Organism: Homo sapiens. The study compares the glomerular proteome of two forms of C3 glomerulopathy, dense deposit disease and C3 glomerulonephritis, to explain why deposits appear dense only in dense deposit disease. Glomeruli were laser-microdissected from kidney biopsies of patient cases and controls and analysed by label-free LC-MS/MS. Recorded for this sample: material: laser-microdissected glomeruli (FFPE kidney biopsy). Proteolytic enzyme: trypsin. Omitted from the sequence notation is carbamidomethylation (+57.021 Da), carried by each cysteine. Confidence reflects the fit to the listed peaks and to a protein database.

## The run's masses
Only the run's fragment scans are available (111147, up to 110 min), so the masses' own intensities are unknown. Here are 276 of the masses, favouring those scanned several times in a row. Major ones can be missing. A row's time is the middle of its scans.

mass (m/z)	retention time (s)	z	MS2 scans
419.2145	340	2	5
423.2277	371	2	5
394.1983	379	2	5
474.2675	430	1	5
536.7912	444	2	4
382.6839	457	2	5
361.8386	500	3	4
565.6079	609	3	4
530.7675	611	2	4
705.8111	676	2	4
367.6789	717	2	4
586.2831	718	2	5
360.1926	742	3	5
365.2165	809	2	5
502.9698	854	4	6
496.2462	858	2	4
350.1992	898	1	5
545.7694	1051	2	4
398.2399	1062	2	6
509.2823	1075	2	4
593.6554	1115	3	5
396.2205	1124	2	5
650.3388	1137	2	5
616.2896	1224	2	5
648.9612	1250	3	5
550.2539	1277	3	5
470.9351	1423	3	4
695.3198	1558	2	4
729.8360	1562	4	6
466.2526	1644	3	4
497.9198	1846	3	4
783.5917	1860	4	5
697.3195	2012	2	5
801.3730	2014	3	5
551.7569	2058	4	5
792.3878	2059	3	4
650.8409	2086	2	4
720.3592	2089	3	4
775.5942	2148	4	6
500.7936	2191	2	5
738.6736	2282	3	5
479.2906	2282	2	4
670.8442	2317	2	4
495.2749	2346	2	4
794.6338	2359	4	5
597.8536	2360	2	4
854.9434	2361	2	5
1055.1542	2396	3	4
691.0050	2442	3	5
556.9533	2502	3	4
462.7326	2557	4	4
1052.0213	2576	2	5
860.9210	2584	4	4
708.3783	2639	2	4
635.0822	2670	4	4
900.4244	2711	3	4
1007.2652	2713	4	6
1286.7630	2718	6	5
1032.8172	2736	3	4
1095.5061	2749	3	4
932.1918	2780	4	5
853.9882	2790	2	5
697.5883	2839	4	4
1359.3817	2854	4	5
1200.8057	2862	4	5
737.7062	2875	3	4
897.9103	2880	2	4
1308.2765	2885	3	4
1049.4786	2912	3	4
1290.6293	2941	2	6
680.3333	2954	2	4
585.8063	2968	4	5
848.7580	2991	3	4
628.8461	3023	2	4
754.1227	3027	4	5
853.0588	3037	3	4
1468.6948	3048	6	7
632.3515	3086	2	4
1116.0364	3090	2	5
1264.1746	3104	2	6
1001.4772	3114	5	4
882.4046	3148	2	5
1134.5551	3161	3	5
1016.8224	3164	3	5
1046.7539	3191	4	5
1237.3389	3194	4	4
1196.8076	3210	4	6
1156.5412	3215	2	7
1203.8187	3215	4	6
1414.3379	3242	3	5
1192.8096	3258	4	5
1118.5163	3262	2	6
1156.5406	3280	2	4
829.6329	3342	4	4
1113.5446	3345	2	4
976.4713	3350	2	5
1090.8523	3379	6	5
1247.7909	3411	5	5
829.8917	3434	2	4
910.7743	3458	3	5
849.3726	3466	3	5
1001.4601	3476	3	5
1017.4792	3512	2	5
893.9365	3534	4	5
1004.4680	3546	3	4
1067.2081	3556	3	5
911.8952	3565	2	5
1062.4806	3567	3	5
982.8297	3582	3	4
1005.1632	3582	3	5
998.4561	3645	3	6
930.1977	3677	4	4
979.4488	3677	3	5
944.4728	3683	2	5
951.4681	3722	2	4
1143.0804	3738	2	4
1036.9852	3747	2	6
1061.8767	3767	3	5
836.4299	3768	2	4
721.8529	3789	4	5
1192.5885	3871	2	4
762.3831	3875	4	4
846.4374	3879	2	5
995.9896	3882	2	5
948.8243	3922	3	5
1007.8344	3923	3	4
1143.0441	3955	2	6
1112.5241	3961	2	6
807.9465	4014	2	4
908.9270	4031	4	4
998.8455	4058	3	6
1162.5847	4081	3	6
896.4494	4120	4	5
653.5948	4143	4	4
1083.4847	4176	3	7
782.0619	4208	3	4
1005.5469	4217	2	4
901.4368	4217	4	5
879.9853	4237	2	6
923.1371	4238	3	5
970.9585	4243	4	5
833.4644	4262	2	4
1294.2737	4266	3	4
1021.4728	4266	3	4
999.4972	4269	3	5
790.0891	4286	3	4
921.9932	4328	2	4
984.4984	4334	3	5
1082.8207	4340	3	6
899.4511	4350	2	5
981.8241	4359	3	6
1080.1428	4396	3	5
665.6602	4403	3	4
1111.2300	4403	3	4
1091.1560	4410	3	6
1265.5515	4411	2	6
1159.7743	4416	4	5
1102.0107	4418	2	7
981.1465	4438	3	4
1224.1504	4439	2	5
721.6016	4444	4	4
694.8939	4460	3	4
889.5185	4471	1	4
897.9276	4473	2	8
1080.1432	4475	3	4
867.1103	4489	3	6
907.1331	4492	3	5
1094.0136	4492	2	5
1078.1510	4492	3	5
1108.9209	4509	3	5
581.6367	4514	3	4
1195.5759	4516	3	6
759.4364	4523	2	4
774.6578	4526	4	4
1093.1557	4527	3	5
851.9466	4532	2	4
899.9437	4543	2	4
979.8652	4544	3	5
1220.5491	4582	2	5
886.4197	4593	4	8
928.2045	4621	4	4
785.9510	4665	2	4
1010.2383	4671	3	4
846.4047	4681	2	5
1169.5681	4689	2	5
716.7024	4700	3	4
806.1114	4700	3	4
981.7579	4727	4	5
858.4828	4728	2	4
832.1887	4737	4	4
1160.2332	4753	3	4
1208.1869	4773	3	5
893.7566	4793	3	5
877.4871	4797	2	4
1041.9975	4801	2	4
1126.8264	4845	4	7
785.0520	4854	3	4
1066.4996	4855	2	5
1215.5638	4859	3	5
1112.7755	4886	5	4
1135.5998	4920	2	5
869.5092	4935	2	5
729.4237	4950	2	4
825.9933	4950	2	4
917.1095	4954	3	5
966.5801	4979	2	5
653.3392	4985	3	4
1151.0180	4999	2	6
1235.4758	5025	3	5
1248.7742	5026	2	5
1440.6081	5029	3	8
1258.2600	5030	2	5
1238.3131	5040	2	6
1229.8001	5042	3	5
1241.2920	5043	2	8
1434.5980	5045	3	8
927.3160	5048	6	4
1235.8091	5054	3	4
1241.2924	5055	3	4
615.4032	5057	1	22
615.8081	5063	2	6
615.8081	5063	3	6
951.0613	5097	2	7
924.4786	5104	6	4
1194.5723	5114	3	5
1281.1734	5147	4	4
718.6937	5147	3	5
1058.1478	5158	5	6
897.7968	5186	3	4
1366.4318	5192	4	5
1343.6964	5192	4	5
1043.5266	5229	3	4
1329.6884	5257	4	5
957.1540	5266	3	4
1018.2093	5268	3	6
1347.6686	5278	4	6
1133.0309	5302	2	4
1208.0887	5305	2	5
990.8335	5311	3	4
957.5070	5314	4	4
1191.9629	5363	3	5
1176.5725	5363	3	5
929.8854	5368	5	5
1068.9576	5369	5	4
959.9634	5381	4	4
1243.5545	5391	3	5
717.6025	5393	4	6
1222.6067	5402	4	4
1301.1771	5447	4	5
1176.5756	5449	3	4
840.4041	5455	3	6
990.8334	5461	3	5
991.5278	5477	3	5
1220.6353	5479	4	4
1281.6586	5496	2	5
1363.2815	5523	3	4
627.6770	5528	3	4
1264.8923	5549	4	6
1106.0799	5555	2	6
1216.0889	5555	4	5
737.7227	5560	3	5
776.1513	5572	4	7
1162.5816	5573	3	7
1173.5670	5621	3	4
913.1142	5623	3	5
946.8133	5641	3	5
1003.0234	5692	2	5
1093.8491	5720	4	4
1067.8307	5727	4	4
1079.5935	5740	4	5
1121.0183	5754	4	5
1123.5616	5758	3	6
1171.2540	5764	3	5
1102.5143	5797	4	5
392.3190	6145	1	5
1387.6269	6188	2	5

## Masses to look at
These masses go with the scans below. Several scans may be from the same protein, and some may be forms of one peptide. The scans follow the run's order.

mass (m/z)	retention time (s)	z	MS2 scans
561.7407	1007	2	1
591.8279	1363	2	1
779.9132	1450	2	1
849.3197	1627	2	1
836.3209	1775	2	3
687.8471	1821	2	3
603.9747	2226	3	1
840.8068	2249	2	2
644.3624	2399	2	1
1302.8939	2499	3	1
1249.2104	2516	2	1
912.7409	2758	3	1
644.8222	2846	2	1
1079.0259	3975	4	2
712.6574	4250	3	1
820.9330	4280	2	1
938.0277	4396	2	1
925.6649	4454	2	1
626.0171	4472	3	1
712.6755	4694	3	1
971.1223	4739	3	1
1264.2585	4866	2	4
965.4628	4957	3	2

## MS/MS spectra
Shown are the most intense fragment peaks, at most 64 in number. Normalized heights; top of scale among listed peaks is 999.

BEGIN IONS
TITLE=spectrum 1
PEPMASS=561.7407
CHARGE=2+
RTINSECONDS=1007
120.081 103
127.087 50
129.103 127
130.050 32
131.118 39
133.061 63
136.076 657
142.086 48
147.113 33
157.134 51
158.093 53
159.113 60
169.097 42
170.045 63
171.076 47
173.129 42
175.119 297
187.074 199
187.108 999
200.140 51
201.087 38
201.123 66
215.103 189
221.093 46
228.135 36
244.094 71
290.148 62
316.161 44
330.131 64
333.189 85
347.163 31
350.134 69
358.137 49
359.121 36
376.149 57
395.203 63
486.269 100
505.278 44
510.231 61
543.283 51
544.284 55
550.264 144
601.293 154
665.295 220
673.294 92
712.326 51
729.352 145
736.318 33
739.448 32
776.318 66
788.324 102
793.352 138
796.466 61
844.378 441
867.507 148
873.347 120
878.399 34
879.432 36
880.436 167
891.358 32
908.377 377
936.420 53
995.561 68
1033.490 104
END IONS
Sequence: DVDQN[Deamidated]LM[Oxidation]DR - firm, 99%
Interpreted peaks:
a2 187.108
y7-CH4SO 844.378
y7 908.377
y1 175.119
y5 665.295
b2 215.103
y5-CH4SO 601.293
y6-CH4SO 729.352
y4 550.264
y6 793.352
y4-CH4SO 486.269
y6-NH3 776.318
b3 330.131
y2 290.148
y1-NH3 158.093
int(DQN[Deamidated]) 359.121
y7-NH3 891.358

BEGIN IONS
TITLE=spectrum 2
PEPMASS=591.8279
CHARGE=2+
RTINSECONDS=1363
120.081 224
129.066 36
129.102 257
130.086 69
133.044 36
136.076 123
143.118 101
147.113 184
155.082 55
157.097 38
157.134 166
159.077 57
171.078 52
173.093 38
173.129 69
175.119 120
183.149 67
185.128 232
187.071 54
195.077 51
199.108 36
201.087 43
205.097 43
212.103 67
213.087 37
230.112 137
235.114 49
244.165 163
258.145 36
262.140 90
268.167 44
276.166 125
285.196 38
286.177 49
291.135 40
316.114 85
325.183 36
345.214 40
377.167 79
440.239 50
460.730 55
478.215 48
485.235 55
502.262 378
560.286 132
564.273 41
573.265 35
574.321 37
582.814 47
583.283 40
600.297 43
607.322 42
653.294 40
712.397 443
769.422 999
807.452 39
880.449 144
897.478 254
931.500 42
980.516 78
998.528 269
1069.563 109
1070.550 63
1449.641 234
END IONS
Sequence: IATQGPLPETR - firm, 99%
Interpreted peaks:
y7 769.422
y6 712.397
y4 502.262
y9 998.528
y8 897.478
b2 185.128
a2 157.134
y8-NH3 880.449
int(TQ) 230.112
y2 276.166
y1 175.119
y10 1069.563
y9-H2O 980.516
int(TQ-H2O) 212.103
y4-NH3 485.235
int(GP) 155.082
y8-H2O 2+ 440.239
b3 286.177
b3-H2O 268.167
int(AT) 173.093

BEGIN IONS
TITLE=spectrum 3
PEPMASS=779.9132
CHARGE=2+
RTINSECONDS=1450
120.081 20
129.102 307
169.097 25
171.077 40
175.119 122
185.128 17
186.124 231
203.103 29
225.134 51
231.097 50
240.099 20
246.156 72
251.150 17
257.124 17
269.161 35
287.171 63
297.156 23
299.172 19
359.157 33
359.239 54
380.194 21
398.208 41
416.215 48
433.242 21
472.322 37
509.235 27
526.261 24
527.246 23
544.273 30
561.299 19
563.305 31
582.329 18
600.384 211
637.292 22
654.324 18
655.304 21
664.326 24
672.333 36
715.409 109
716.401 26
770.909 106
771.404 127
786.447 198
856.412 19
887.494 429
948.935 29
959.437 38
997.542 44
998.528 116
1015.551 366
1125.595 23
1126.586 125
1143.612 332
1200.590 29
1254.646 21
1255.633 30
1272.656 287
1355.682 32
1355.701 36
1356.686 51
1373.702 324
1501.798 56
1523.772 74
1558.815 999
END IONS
Sequence: GKTEQQTADQLLAR - firm, 99%
Interpreted peaks:
prec 1558.815
y8 887.494
y9 1015.551
y10 1143.612
y12 1373.702
y11 1272.656
b2 186.124
y5 600.384
y7 786.447
prec-NH3 2+ 771.404
y10-NH3 1126.586
y1 175.119
y9-NH3 998.528
y6 715.409
prec-H2O 2+ 770.909
y2 246.156
b3 287.171
y13 1501.798
y3 359.239
y12-NH3 1356.686
int(TE) 231.097
b4 416.215
y9-H2O 997.542
b4-H2O 398.208
b9 959.437
y4 472.322
b6 672.333
b3-H2O 269.161
int(TEQ) 359.157
y12-H2O 1355.682
y10-H2O 2+ 563.305
b5 544.273
y11-NH3 1255.633
b11 1200.590
int(TE-CO) 203.103
b2-NH3 169.097
b5-H2O 526.261
y10-H2O 1125.595
b5-NH3 527.246
y11-H2O 1254.646
b6-NH3 655.304
b6-H2O 654.324
int(LA) 185.128
int(QQ) 257.124

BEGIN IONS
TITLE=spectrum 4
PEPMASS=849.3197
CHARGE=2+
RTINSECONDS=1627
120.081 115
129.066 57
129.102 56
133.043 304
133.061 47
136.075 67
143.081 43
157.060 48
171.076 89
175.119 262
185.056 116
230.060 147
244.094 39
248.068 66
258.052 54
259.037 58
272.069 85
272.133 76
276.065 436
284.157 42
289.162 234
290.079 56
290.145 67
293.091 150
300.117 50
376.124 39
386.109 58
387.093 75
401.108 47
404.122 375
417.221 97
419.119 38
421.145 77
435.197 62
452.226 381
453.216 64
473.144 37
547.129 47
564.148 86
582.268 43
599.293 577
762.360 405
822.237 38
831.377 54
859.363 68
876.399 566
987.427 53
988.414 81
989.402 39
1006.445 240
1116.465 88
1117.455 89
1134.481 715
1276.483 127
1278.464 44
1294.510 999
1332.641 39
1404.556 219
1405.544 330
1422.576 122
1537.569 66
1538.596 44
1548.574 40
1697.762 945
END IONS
Sequence: CDQCEENYFYNR - firm, 99%
Interpreted peaks:
y9 1294.510
y8 1134.481
y4 599.293
y6 876.399
b2 276.065
y5 762.360
y3 452.226
b3 404.122
y10-NH3 1405.544
a1 133.043
y1 175.119
y2 289.162
y10-H2O 1404.556
y10 1422.576
imm. F 120.081
y8-NH3 1117.455
y8-H2O 1116.465
b4 564.148
int(CE-H2O) 272.069
y7-NH3 988.414
y2-NH3 272.133
b3-NH3 387.093
y6-NH3 859.363
imm. Y 136.075
a2 248.068
y3-NH3 435.197
b3-H2O 386.109
int(CE) 290.079
b2-H2O 258.052
y7-H2O 987.427
b4-NH3 547.129
y4-NH3 582.268
int(DQ) 244.094
a3 376.124
b6 822.237

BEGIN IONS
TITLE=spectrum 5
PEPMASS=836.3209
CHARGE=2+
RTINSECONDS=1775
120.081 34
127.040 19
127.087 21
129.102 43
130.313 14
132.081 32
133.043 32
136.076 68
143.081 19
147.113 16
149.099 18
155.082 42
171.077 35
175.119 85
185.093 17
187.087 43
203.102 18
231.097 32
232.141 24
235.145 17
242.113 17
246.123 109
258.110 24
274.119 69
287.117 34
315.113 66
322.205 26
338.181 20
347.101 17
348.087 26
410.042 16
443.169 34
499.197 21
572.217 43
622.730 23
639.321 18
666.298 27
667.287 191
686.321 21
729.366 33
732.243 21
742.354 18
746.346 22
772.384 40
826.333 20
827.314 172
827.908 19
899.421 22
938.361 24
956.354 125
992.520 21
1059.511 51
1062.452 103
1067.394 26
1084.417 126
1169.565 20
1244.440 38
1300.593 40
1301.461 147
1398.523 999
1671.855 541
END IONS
Sequence: unassigned

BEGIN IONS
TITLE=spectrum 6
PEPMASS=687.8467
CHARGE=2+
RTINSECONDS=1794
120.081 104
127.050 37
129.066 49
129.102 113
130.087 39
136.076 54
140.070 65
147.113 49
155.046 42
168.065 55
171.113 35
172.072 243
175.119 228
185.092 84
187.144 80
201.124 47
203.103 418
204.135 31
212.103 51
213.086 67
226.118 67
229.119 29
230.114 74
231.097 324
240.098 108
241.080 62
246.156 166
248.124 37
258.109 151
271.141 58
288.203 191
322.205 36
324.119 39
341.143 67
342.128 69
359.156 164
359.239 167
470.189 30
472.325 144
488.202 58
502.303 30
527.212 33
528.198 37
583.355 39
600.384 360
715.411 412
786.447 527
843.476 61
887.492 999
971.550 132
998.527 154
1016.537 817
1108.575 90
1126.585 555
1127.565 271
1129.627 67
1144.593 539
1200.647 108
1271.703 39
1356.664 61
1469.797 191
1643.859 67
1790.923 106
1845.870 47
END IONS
Compared with scan 3, the neutral mass is about 184.13 Da lighter. Shared peaks include scan 3's y1, y2, y3, y4, y5, y6, y7 and y8. Moved by the same mass: that scan's b6 to 488.202 (b4 here).
Sequence: TEQQ[Deamidated]TADQLLAR - firm, 99%
Interpreted peaks:
y8 887.492
y9 1016.537
y10-H2O 1126.585
y10 1144.593
y7 786.447
a2 203.103
y6 715.411
y5 600.384
b2 231.097
y10-NH3 1127.565
y1 175.119
y3 359.239
y2 246.156
b3 359.156
y9-H2O 998.527
int(EQ) 258.109
y4 472.325
int(EQ-H2O) 240.098
int(EQ-CO) 230.114
b3-NH3 342.128
b2-H2O 213.086
b3-H2O 341.143
b4 488.202
y5-NH3 583.355
b4-H2O 470.189

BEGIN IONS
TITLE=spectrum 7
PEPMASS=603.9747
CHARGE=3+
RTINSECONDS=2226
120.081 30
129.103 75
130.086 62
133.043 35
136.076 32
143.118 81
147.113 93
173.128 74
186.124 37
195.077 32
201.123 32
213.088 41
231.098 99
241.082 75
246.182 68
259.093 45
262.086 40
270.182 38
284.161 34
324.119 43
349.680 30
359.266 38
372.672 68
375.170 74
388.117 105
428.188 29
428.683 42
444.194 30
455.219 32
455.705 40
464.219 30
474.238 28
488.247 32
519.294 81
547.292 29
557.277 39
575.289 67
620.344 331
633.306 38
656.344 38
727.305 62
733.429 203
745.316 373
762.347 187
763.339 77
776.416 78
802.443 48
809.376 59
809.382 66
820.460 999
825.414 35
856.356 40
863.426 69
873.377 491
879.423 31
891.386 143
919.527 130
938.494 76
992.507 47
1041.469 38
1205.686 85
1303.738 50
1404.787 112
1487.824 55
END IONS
Sequence: EEM[Oxidation]TK[Methyl]NQVSLTCLVK - good, 85%; alternatively other - speculative, 15%
Interpreted peaks:
y7 820.460
b7-H2O 873.377
b6-H2O 745.316
y5 620.344
y6 733.429
b7 891.386
y8 919.527
y12 1404.787
b3-H2O 388.117
a2 231.098
y1 147.113
y4 519.294
y13 2+ 776.416
y1-H2O 129.103
b2-H2O 241.082
int(LTC) 375.170
int(SL-CO) 173.128
y2 246.182
y1-NH3 130.086
y13-CH4SO 1487.824
y11 1303.738
y7-H2O 802.443
b2 259.093
int(TC) 262.086
y3 359.266
imm. C(cam) 133.043
int(SL) 201.123
int(TCLV) 474.238

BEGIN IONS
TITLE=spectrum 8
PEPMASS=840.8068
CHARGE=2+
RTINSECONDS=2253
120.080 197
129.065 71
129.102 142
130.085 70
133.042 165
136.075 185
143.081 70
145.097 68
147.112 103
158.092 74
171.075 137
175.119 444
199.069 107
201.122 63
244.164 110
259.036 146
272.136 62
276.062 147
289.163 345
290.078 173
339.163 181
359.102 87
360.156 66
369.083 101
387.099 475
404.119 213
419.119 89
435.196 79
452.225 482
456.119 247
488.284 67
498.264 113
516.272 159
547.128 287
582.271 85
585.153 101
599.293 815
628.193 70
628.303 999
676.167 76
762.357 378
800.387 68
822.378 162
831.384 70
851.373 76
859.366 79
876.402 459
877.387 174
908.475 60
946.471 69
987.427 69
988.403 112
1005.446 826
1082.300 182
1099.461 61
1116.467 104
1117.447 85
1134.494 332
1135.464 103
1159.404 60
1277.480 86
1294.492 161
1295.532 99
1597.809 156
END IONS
Against scan 4, this peptide measures about 17.03 Da lighter. Shared peaks include that scan's y1, y2, y3, y4, y5, y6, y8 and y9. Shifted by that mass: that scan's b3 to 387.099, b4 to 547.128.
Sequence: CDQ[Ammonia-loss]CEENYFYNR - fair, 75%; alternatively other - speculative, 25%
Interpreted peaks:
y7 1005.446
y4 599.293
y3 452.225
b3 387.099
y6 876.402
y1 175.119
y5 762.357
y2 289.163
y8 1134.494
b4 547.128
imm. F 120.080
imm. Y 136.075
b8 1082.300
a1 133.042
y9 1294.492
b2 276.062
y7-NH3 988.403
y8-H2O 1116.467
b3-H2O 369.083
a3 359.102
y9-NH3 1277.480
y8-NH3 1117.447
y4-NH3 582.271
y6-NH3 859.366
y3-NH3 435.196
b5 676.167
y1-NH3 158.092
y7-H2O 987.427
y2-NH3 272.136

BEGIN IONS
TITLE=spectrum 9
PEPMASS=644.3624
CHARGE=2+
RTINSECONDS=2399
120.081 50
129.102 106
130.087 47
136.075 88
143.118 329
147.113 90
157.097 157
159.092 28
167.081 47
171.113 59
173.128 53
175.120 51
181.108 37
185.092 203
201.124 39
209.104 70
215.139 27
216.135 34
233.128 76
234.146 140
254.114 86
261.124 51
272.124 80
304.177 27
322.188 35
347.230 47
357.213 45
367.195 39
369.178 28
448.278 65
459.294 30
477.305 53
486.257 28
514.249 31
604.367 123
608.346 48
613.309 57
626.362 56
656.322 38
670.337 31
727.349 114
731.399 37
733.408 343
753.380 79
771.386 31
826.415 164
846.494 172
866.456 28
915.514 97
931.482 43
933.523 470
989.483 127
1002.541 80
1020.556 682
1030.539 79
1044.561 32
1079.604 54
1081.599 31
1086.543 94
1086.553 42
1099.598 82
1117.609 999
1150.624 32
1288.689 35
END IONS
Sequence: GLPSSIEK[Formyl]TISK - good, 90%
Interpreted peaks:
y10 1117.609
y9 1020.556
y8 933.523
y6 733.408
a2 143.118
int(PS) 185.092
y7 846.494
int(PS-CO) 157.097
y2 234.146
y5 604.367
y1-H2O 129.102
y8-H2O 915.514
y1 147.113
int(PSS-H2O) 254.114
y10-H2O 1099.598
y9-H2O 1002.541
int(PSS) 272.124
y4 448.278
b2 171.113
int(SI-CO) 173.128
y1-NH3 130.087
int(PS-H2O) 167.081
y3 347.230
int(SI) 201.124
y2-H2O 216.135
int(PSSIEK[Formyl]) 670.337
int(PSSIE) 514.249
int(SIEK[Formyl]) 486.257
int(TI) 215.139

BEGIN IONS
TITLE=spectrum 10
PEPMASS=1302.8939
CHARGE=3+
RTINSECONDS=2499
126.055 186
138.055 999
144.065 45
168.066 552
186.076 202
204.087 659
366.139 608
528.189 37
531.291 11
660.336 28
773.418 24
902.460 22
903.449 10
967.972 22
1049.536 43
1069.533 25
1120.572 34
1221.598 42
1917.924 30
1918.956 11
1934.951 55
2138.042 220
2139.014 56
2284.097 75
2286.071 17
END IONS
Sequence: TLAGEN[Glycan:HexNAc5Hex5Fuc1]QTAFEIEELNR - good, 90%
Interpreted peaks:
HexNAc fragment oxonium 138.055
HexNAc oxonium 204.087
HexHexNAc oxonium 366.139
HexNAc-2H2O oxonium 168.066
Y1 2138.042
HexNAc-H2O oxonium 186.076
Y1+Fuc 2284.097
Y0 1934.951
HexNAc fragment oxonium 144.065
y8 1049.536
y10 1221.598
Hex2HexNAc oxonium 528.189
y9 1120.572
y5 660.336
Y1 2+ 1069.533
y6 773.418
Y0 2+ 967.972
y7 902.460
y4 531.291

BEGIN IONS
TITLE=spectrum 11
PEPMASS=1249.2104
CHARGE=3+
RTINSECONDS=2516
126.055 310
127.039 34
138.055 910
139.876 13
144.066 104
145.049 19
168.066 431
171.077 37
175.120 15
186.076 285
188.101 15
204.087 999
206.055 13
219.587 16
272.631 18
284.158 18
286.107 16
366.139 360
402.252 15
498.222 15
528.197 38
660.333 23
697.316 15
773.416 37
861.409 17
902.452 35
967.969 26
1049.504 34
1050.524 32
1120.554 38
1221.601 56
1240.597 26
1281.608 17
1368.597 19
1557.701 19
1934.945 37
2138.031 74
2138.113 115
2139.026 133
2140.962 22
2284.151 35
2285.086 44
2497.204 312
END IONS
Sequence: TLAGENQTAFEIEELNR plus an N-glycan near 1810 Da; its composition is open, taking the precursor as the M+1 isotope peak - good, 90%
Interpreted peaks:
HexNAc oxonium 204.087
HexNAc fragment oxonium 138.055
HexNAc-2H2O oxonium 168.066
HexHexNAc oxonium 366.139
HexNAc-H2O oxonium 186.076
Y1 isotope 2139.026
HexNAc fragment oxonium 144.066
Y1 2138.031
y10 1221.601
Hex2HexNAc oxonium 528.197
y9 1120.554
y6 773.416
Y0 1934.945
y7 902.452
Y0 2+ 967.969
y5 660.333
y1 175.120
b7-NH3 697.316
y3 402.252

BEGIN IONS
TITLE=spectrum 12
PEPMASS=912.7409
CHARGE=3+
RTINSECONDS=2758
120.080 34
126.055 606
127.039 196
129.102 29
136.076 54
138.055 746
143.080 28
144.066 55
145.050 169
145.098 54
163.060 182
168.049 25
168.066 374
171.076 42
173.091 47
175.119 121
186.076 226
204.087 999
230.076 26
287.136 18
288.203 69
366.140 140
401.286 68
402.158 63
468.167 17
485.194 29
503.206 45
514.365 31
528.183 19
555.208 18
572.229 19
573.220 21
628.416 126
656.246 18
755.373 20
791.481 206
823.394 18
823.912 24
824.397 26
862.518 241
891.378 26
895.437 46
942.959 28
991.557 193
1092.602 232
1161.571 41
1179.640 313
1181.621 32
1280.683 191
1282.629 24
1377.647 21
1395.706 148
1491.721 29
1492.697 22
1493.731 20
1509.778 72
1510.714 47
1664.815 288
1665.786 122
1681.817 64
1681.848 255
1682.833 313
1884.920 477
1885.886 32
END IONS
Sequence: TAN[Glycan:HexNAc2Hex4]DTSTEAYNLLLR - good, 90%
Interpreted peaks:
HexNAc oxonium 204.087
HexNAc fragment oxonium 138.055
Y1 1884.920
HexNAc-2H2O oxonium 168.066
y10 1179.640
Y0 1681.848
y7 862.518
y9 1092.602
HexNAc-H2O oxonium 186.076
y6 791.481
y8 991.557
y11 1280.683
y12 1395.706
HexHexNAc oxonium 366.140
y5 628.416
y1 175.119
y13 1509.778
y2 288.203
y3 401.286
b4 402.158
HexNAc fragment oxonium 144.066
a2 145.098
imm. Y 136.076
b2 173.091
b5 503.206
y4 514.365
y13-H2O 1491.721
b5-H2O 485.194
Y1 2+ 942.959
int(ND) 230.076
b9 891.378
b6-NH3 573.220
y13 2+ 755.373
Hex2HexNAc oxonium 528.183
b6-H2O 572.229
b3 287.136

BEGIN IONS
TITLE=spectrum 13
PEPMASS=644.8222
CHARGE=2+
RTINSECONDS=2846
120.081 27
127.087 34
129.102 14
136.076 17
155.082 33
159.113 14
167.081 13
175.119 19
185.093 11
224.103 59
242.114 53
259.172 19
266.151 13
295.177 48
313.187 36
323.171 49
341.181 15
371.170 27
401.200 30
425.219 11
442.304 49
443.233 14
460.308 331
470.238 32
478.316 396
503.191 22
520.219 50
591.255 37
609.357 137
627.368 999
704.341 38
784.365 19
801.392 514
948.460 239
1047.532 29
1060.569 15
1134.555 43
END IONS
Sequence: no confident match

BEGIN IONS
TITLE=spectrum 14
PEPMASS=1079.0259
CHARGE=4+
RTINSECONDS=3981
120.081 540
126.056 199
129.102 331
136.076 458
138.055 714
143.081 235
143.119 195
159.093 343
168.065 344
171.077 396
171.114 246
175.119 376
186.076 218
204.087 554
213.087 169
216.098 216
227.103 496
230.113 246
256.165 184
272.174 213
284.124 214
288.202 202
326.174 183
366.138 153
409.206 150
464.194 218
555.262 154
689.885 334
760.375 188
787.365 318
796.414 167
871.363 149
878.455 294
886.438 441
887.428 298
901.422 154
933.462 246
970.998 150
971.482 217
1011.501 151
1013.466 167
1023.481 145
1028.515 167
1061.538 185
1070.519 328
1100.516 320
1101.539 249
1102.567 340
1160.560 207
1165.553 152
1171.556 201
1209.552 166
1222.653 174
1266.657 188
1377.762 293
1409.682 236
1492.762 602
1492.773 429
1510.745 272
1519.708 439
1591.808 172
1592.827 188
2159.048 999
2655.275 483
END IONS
Sequence: TPEVTCVVVDVSQEDPEVQFNWYVDGVEVHNAKTK[Acetyl]PR - speculative, 25%; alternatively TPEVTCVVVDVSQEDPEVQFNWYVDGVEVHNAK[Acetyl]TKPR - speculative, 10%; alternatively other - fair, 65%
Interpreted peaks (best match):
imm. F 120.081
imm. Y 136.076
b8 886.438
y13 1492.773
y1 175.119
imm. W 159.093
b10 1100.516
b7 787.365
y12 1377.762
y18 2+ 1101.539
a2 171.114
int(NWY) 464.194
y2 272.174
imm. K(ac) 143.119
y16 2+ 970.998
b4-H2O 409.206

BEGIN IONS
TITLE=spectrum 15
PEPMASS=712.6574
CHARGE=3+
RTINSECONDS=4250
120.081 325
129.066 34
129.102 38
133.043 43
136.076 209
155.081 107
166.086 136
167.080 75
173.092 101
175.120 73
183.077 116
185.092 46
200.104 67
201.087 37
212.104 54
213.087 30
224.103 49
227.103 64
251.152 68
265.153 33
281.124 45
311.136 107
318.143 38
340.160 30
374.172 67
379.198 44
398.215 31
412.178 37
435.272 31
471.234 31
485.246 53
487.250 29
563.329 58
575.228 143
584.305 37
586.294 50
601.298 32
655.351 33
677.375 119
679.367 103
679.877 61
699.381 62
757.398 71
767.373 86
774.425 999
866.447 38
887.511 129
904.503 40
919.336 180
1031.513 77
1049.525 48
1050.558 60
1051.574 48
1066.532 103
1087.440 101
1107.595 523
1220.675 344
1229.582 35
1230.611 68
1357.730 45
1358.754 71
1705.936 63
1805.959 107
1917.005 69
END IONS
Sequence: YGPPCPSCPAPEFLGGPSVF - good, 90%
Interpreted peaks:
imm. F 120.081
imm. Y 136.076
b8 919.336
b5 575.228
y1 166.086
b10 1087.440
y10-H2O 1031.513
int(PEF) 374.172
int(GGP) 212.104
y10 1049.525
imm. C(cam) 133.043
b3 318.143
y2 265.153
int(PEFLGG) 601.298
int(PEFL) 487.250

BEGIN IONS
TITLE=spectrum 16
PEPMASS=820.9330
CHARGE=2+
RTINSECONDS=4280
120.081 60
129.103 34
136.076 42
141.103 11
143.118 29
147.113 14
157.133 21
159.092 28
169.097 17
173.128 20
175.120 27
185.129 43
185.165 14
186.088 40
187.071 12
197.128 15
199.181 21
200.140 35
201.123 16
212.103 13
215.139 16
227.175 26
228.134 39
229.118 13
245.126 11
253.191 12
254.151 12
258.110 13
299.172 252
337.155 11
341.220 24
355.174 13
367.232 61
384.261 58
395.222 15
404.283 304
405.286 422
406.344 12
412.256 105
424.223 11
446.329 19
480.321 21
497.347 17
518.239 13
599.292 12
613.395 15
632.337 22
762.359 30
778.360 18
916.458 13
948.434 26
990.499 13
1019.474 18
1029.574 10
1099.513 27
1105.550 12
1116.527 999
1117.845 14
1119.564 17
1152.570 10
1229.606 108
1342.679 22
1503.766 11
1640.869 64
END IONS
Sequence: IANLLPAWYYNFR - firm, 99%
Interpreted peaks:
y8 1116.527
b3 299.172
y9 1229.606
b4 412.256
prec 1640.869
imm. F 120.081
a4 384.261
b2 185.129
imm. Y 136.076
int(AN) 186.088
int(NL) 228.134
int(NL-CO) 200.140
y5 762.359
imm. W 159.092
y1 175.120
y6 948.434
int(LL) 227.175
int(NLL) 341.220
int(LL-CO) 199.181
a2 157.133
y7 1019.474
int(PA) 169.097
int(PAWY) 518.239
int(PAW) 355.174
y4 599.292
int(PA-CO) 141.103

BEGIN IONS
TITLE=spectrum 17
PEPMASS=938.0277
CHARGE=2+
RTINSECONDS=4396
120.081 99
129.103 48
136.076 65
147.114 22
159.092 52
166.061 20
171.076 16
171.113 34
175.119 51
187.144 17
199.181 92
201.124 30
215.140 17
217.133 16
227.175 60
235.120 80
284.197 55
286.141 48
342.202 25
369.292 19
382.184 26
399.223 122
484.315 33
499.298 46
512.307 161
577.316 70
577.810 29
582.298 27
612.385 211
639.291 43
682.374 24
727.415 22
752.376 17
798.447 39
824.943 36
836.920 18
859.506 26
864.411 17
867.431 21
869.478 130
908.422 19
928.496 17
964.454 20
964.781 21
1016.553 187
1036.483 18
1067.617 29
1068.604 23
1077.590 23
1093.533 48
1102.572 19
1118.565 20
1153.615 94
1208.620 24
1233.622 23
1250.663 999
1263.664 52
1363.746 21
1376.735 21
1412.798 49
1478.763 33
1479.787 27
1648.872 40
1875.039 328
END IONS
Sequence: LIGLDIPHFAADLPLNR - firm, 99%
Interpreted peaks:
y11 1250.663
prec 1875.039
y5 612.385
y9 1016.553
b5 512.307
y8 869.478
int(IGLD) 399.223
imm. F 120.081
y10 1153.615
a2 199.181
int(PH) 235.120
y10 2+ 577.316
b2 227.175
b3 284.197
b12 1263.664
y1 175.119
int(GLD) 286.141
y4 499.298
int(PHFAAD) 639.291
y15 1648.872
y7 798.447
y15 2+ 824.943
int(IG) 171.113
y13 1478.763
a5 484.315
b8 859.506
int(PHF) 382.184
int(LDI) 342.202
y12 2+ 682.374
b10 1077.590
y11-NH3 1233.622
y6 727.415
y12 1363.746
b13 1376.735

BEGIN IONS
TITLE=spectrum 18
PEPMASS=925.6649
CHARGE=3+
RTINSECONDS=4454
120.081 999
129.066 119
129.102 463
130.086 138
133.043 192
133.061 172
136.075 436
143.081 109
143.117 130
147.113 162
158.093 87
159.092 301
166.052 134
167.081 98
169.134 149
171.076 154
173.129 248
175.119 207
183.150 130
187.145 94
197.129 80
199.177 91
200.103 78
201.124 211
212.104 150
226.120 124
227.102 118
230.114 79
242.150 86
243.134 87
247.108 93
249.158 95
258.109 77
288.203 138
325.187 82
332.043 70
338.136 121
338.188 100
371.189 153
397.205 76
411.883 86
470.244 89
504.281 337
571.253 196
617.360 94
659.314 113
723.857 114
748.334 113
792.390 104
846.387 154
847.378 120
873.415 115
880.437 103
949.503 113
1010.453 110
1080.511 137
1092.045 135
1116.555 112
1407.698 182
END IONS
Sequence: unknown

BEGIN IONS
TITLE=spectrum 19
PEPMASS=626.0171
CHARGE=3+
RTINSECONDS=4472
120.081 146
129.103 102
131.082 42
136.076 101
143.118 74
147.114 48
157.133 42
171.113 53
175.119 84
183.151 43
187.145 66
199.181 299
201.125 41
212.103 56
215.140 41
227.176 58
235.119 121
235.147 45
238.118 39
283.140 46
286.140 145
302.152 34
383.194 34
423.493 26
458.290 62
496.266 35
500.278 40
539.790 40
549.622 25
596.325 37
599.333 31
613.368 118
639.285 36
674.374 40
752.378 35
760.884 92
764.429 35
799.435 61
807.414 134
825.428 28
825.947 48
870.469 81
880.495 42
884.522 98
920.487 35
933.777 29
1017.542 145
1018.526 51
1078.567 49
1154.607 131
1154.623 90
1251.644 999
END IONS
Against scan 17, the neutral mass is about 0.99 Da heavier. Recurring here: that scan's b2 and y1. Shifted by that mass: scan 17's y4 to 500.278, y5 to 613.368, y7 to 799.435, y8 to 870.469, y9 to 1017.542.
Sequence: LIGLDIPHFAADLPLN[Deamidated]R - good, 95%
Interpreted peaks:
y11 1251.644
a2 199.181
imm. F 120.081
int(GLD) 286.140
y9 1017.542
y10 1154.607
int(PH) 235.119
y5 613.368
y1 175.119
y8 870.469
int(IG-CO) 143.118
y7 799.435
b2 227.176
int(IG) 171.113
y4 500.278
int(PHFAAD) 639.285
y15 2+ 825.428

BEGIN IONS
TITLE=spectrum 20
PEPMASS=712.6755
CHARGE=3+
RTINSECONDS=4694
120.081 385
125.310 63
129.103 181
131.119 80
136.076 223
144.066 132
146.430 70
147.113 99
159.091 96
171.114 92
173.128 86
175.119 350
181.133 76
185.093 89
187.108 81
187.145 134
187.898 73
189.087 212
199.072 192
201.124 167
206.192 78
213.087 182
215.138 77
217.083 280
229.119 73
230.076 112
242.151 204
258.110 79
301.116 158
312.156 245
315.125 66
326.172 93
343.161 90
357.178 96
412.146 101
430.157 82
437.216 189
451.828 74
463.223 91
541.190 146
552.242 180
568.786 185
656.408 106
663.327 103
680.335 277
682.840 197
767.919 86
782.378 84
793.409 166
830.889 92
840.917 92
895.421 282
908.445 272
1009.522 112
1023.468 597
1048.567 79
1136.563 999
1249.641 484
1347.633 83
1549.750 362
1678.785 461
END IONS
Sequence: DTLQEANDILN[Deamidated]N[Deamidated]LKDFDR - firm, 99%
Interpreted peaks:
y9 1136.563
y8 1023.468
y10 1249.641
y14 1678.785
imm. F 120.081
y13 1549.750
y1 175.119
y15-NH3 2+ 895.421
b2 217.083
y5 680.335
y7 908.445
b3-H2O 312.156
a2 189.087
int(LQ) 242.151
y11 2+ 682.840
b2-H2O 199.072
y3 437.216
y9 2+ 568.786
y4 552.242
int(DI-CO) 201.124
y6 793.409
int(AND) 301.116
int(TL-CO) 187.145
int(ND) 230.076
y14-H2O 2+ 830.889
int(NDI) 343.161
y11-NH3 1347.633
int(EAND) 430.157
int(QE) 258.110
int(TL) 215.138
int(DI) 229.119

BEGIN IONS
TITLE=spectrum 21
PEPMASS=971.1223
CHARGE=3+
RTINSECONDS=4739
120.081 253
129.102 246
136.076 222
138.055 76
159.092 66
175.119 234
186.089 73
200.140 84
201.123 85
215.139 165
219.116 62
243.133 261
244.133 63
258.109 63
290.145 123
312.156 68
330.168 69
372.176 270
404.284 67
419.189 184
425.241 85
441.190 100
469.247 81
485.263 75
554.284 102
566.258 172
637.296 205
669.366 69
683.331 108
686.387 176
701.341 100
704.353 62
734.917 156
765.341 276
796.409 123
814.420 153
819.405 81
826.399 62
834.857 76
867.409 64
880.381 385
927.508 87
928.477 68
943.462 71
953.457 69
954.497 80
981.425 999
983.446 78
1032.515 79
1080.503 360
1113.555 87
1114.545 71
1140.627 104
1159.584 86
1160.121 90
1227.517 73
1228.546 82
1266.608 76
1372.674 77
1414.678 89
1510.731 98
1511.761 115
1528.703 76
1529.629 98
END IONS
Sequence: LQ[Deamidated]ELESLIANLGTGDEM[Oxidation]VTDQAFEDR - firm, 98%
Interpreted peaks:
y8 981.425
y7 880.381
y9 1080.503
y6 765.341
b3 372.176
b2 243.133
imm. F 120.081
y1 175.119
y5 637.296
y3 419.189
y4 566.258
a2 215.139
b7 814.420
b7-H2O 796.409
y2 290.145
b6-H2O 683.331
b6 701.341
b8 927.508
int(SL) 201.123
y15-H2O 2+ 834.857
b4 485.263
int(AN) 186.089
y10 1227.517
int(LES) 330.168
int(LES-H2O) 312.156

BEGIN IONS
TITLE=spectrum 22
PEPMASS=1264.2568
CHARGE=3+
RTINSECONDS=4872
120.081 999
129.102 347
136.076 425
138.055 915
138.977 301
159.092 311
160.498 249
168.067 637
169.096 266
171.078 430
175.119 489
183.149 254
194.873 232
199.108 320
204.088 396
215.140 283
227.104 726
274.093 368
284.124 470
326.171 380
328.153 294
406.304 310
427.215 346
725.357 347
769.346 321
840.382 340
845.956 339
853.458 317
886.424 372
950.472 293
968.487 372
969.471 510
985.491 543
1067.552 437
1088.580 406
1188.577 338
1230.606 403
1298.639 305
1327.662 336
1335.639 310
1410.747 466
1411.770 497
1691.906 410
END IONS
Sequence: TPEVTCVVVDVSQEDPEVQ[Deamidated]FNWYVDGVEVHNAK at M+1 - tentative, 45%; alternatively TPEVTCVVVDVSQ[Deamidated]EDPEVQFNWYVDGVEVHNAK at M+1 - tentative, 40%; alternatively other - speculative, 15%
Interpreted peaks (best match):
imm. F 120.081
b9 985.491
y10 1067.552
imm. Y 136.076
y11 1230.606
int(PEV) 326.171
y9 968.487
b8 886.424
y1-H2O 129.102
b4 427.215
b7-H2O 769.346
b2 199.108
y8 853.458
imm. W 159.092
b3 328.153
y9-H2O 950.472

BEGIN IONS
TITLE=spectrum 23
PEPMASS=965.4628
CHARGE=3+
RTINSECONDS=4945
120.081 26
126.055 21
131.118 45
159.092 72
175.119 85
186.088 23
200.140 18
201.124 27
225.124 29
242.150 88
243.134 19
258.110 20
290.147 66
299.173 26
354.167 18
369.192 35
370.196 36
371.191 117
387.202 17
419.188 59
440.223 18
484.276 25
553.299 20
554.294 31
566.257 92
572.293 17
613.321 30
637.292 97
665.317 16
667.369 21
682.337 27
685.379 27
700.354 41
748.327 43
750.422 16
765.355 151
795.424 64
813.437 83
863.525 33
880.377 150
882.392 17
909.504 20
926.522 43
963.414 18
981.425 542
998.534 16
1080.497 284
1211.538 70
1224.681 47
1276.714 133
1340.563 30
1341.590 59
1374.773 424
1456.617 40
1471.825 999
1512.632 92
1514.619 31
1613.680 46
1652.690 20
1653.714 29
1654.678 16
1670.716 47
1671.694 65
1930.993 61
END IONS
Against scan 21, the neutral mass is about 16.98 Da lighter. The peaks in common include that scan's y2, y3, y4, y5, y6, y7, y8 and y9.
Sequence: LQELESLIANLGTGDEMVTDQAFEDR - firm, 99%
Interpreted peaks:
y8 981.425
y9 1080.497
y6 765.355
y7 880.377
b3 371.191
y5 637.292
y4 566.257
y13 1512.632
b2 242.150
y1 175.119
b7 813.437
y10 1211.538
y2 290.147
b7-H2O 795.424
y3 419.188
y15 1670.716
b11 1224.681
y14 1613.680
b8 926.522
y6-NH3 748.327
b6 700.354
b5 613.321
b2-NH3 225.124
int(SL) 201.124
b6-H2O 682.337
imm. F 120.081
int(IAN) 299.173
b4 484.276
int(AN) 186.088
b8-NH3 909.504
int(QE) 258.110
y15-H2O 1652.690
int(EL) 243.134
b3-NH3 354.167
y8-H2O 963.414

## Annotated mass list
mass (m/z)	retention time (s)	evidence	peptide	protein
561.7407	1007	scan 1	DVDQN[Deamidated]LM[Oxidation]DR	LAMC1
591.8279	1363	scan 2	IATQGPLPETR	PTPRO
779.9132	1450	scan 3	GKTEQQTADQLLAR	LAMC1
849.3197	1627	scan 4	CDQCEENYFYNR	LAMC1
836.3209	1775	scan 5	unknown	-
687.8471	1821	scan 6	TEQQ[Deamidated]TADQLLAR	LAMC1
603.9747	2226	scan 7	EEM[Oxidation]TK[Methyl]NQVSLTCLVK	IGHG4 (or a close relative)
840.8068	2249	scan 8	CDQ[Ammonia-loss]CEENYFYNR (uncertain)	LAMC1, if the peptide is right
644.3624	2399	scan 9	GLPSSIEK[Formyl]TISK	IGHG4
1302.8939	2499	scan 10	TLAGEN[Glycan:HexNAc5Hex5Fuc1]QTAFEIEELNR	LAMC1
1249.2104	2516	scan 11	TLAGENQTAFEIEELNR carrying about 1810 Da of N-glycan of unsettled composition, taking the precursor as the M+1 isotope peak	LAMC1
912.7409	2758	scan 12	TAN[Glycan:HexNAc2Hex4]DTSTEAYNLLLR	LAMC1
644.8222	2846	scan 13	unknown	-
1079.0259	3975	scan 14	TPEVTCVVVDVSQEDPEVQFNWYVDGVEVHNAKTK[Acetyl]PR (only a guess)	IGHG4, if the peptide is right
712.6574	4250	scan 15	YGPPCPSCPAPEFLGGPSVF	IGHG4
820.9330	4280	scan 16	IANLLPAWYYNFR	PTPRO
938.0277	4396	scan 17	LIGLDIPHFAADLPLNR	PTPRO
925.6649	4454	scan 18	unknown	-
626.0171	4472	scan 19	LIGLDIPHFAADLPLN[Deamidated]R	PTPRO
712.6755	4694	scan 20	DTLQEANDILN[Deamidated]N[Deamidated]LKDFDR	LAMC1
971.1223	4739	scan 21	LQ[Deamidated]ELESLIANLGTGDEM[Oxidation]VTDQAFEDR	LAMC1
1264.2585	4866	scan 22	TPEVTCVVVDVSQEDPEVQ[Deamidated]FNWYVDGVEVHNAK at M+1 (uncertain)	IGHG4
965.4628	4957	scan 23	LQELESLIANLGTGDEMVTDQAFEDR	LAMC1

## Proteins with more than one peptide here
- Scans 1, 3, 4, 6, 10, 11, 12, 20, 21 and 23: 8 peptides of Laminin subunit gamma-1 (LAMC1, P11047). These scans cover residues 1012-1023, 1049-1074, 1094-1102, 1203-1234, 1328-1341 and 1358-1375 of its 1609 residues. Scan 8 may belong here too.
- Scans 2, 16, 17 and 19: 3 peptides of Receptor-type tyrosine-protein phosphatase O (PTPRO, Q16827). These scans cover residues 595-607, 947-963 and 1008-1018 of its 1216 residues.
- Scans 7, 9, 15 and 22: 4 peptides of Immunoglobulin heavy constant gamma 4 (IGHG4, P01861). These scans cover residues 102-121, 136-168, 207-218 and 236-250 of its 396 residues. 1 of the peptides could also come from a close relative. Scan 14 may belong here too.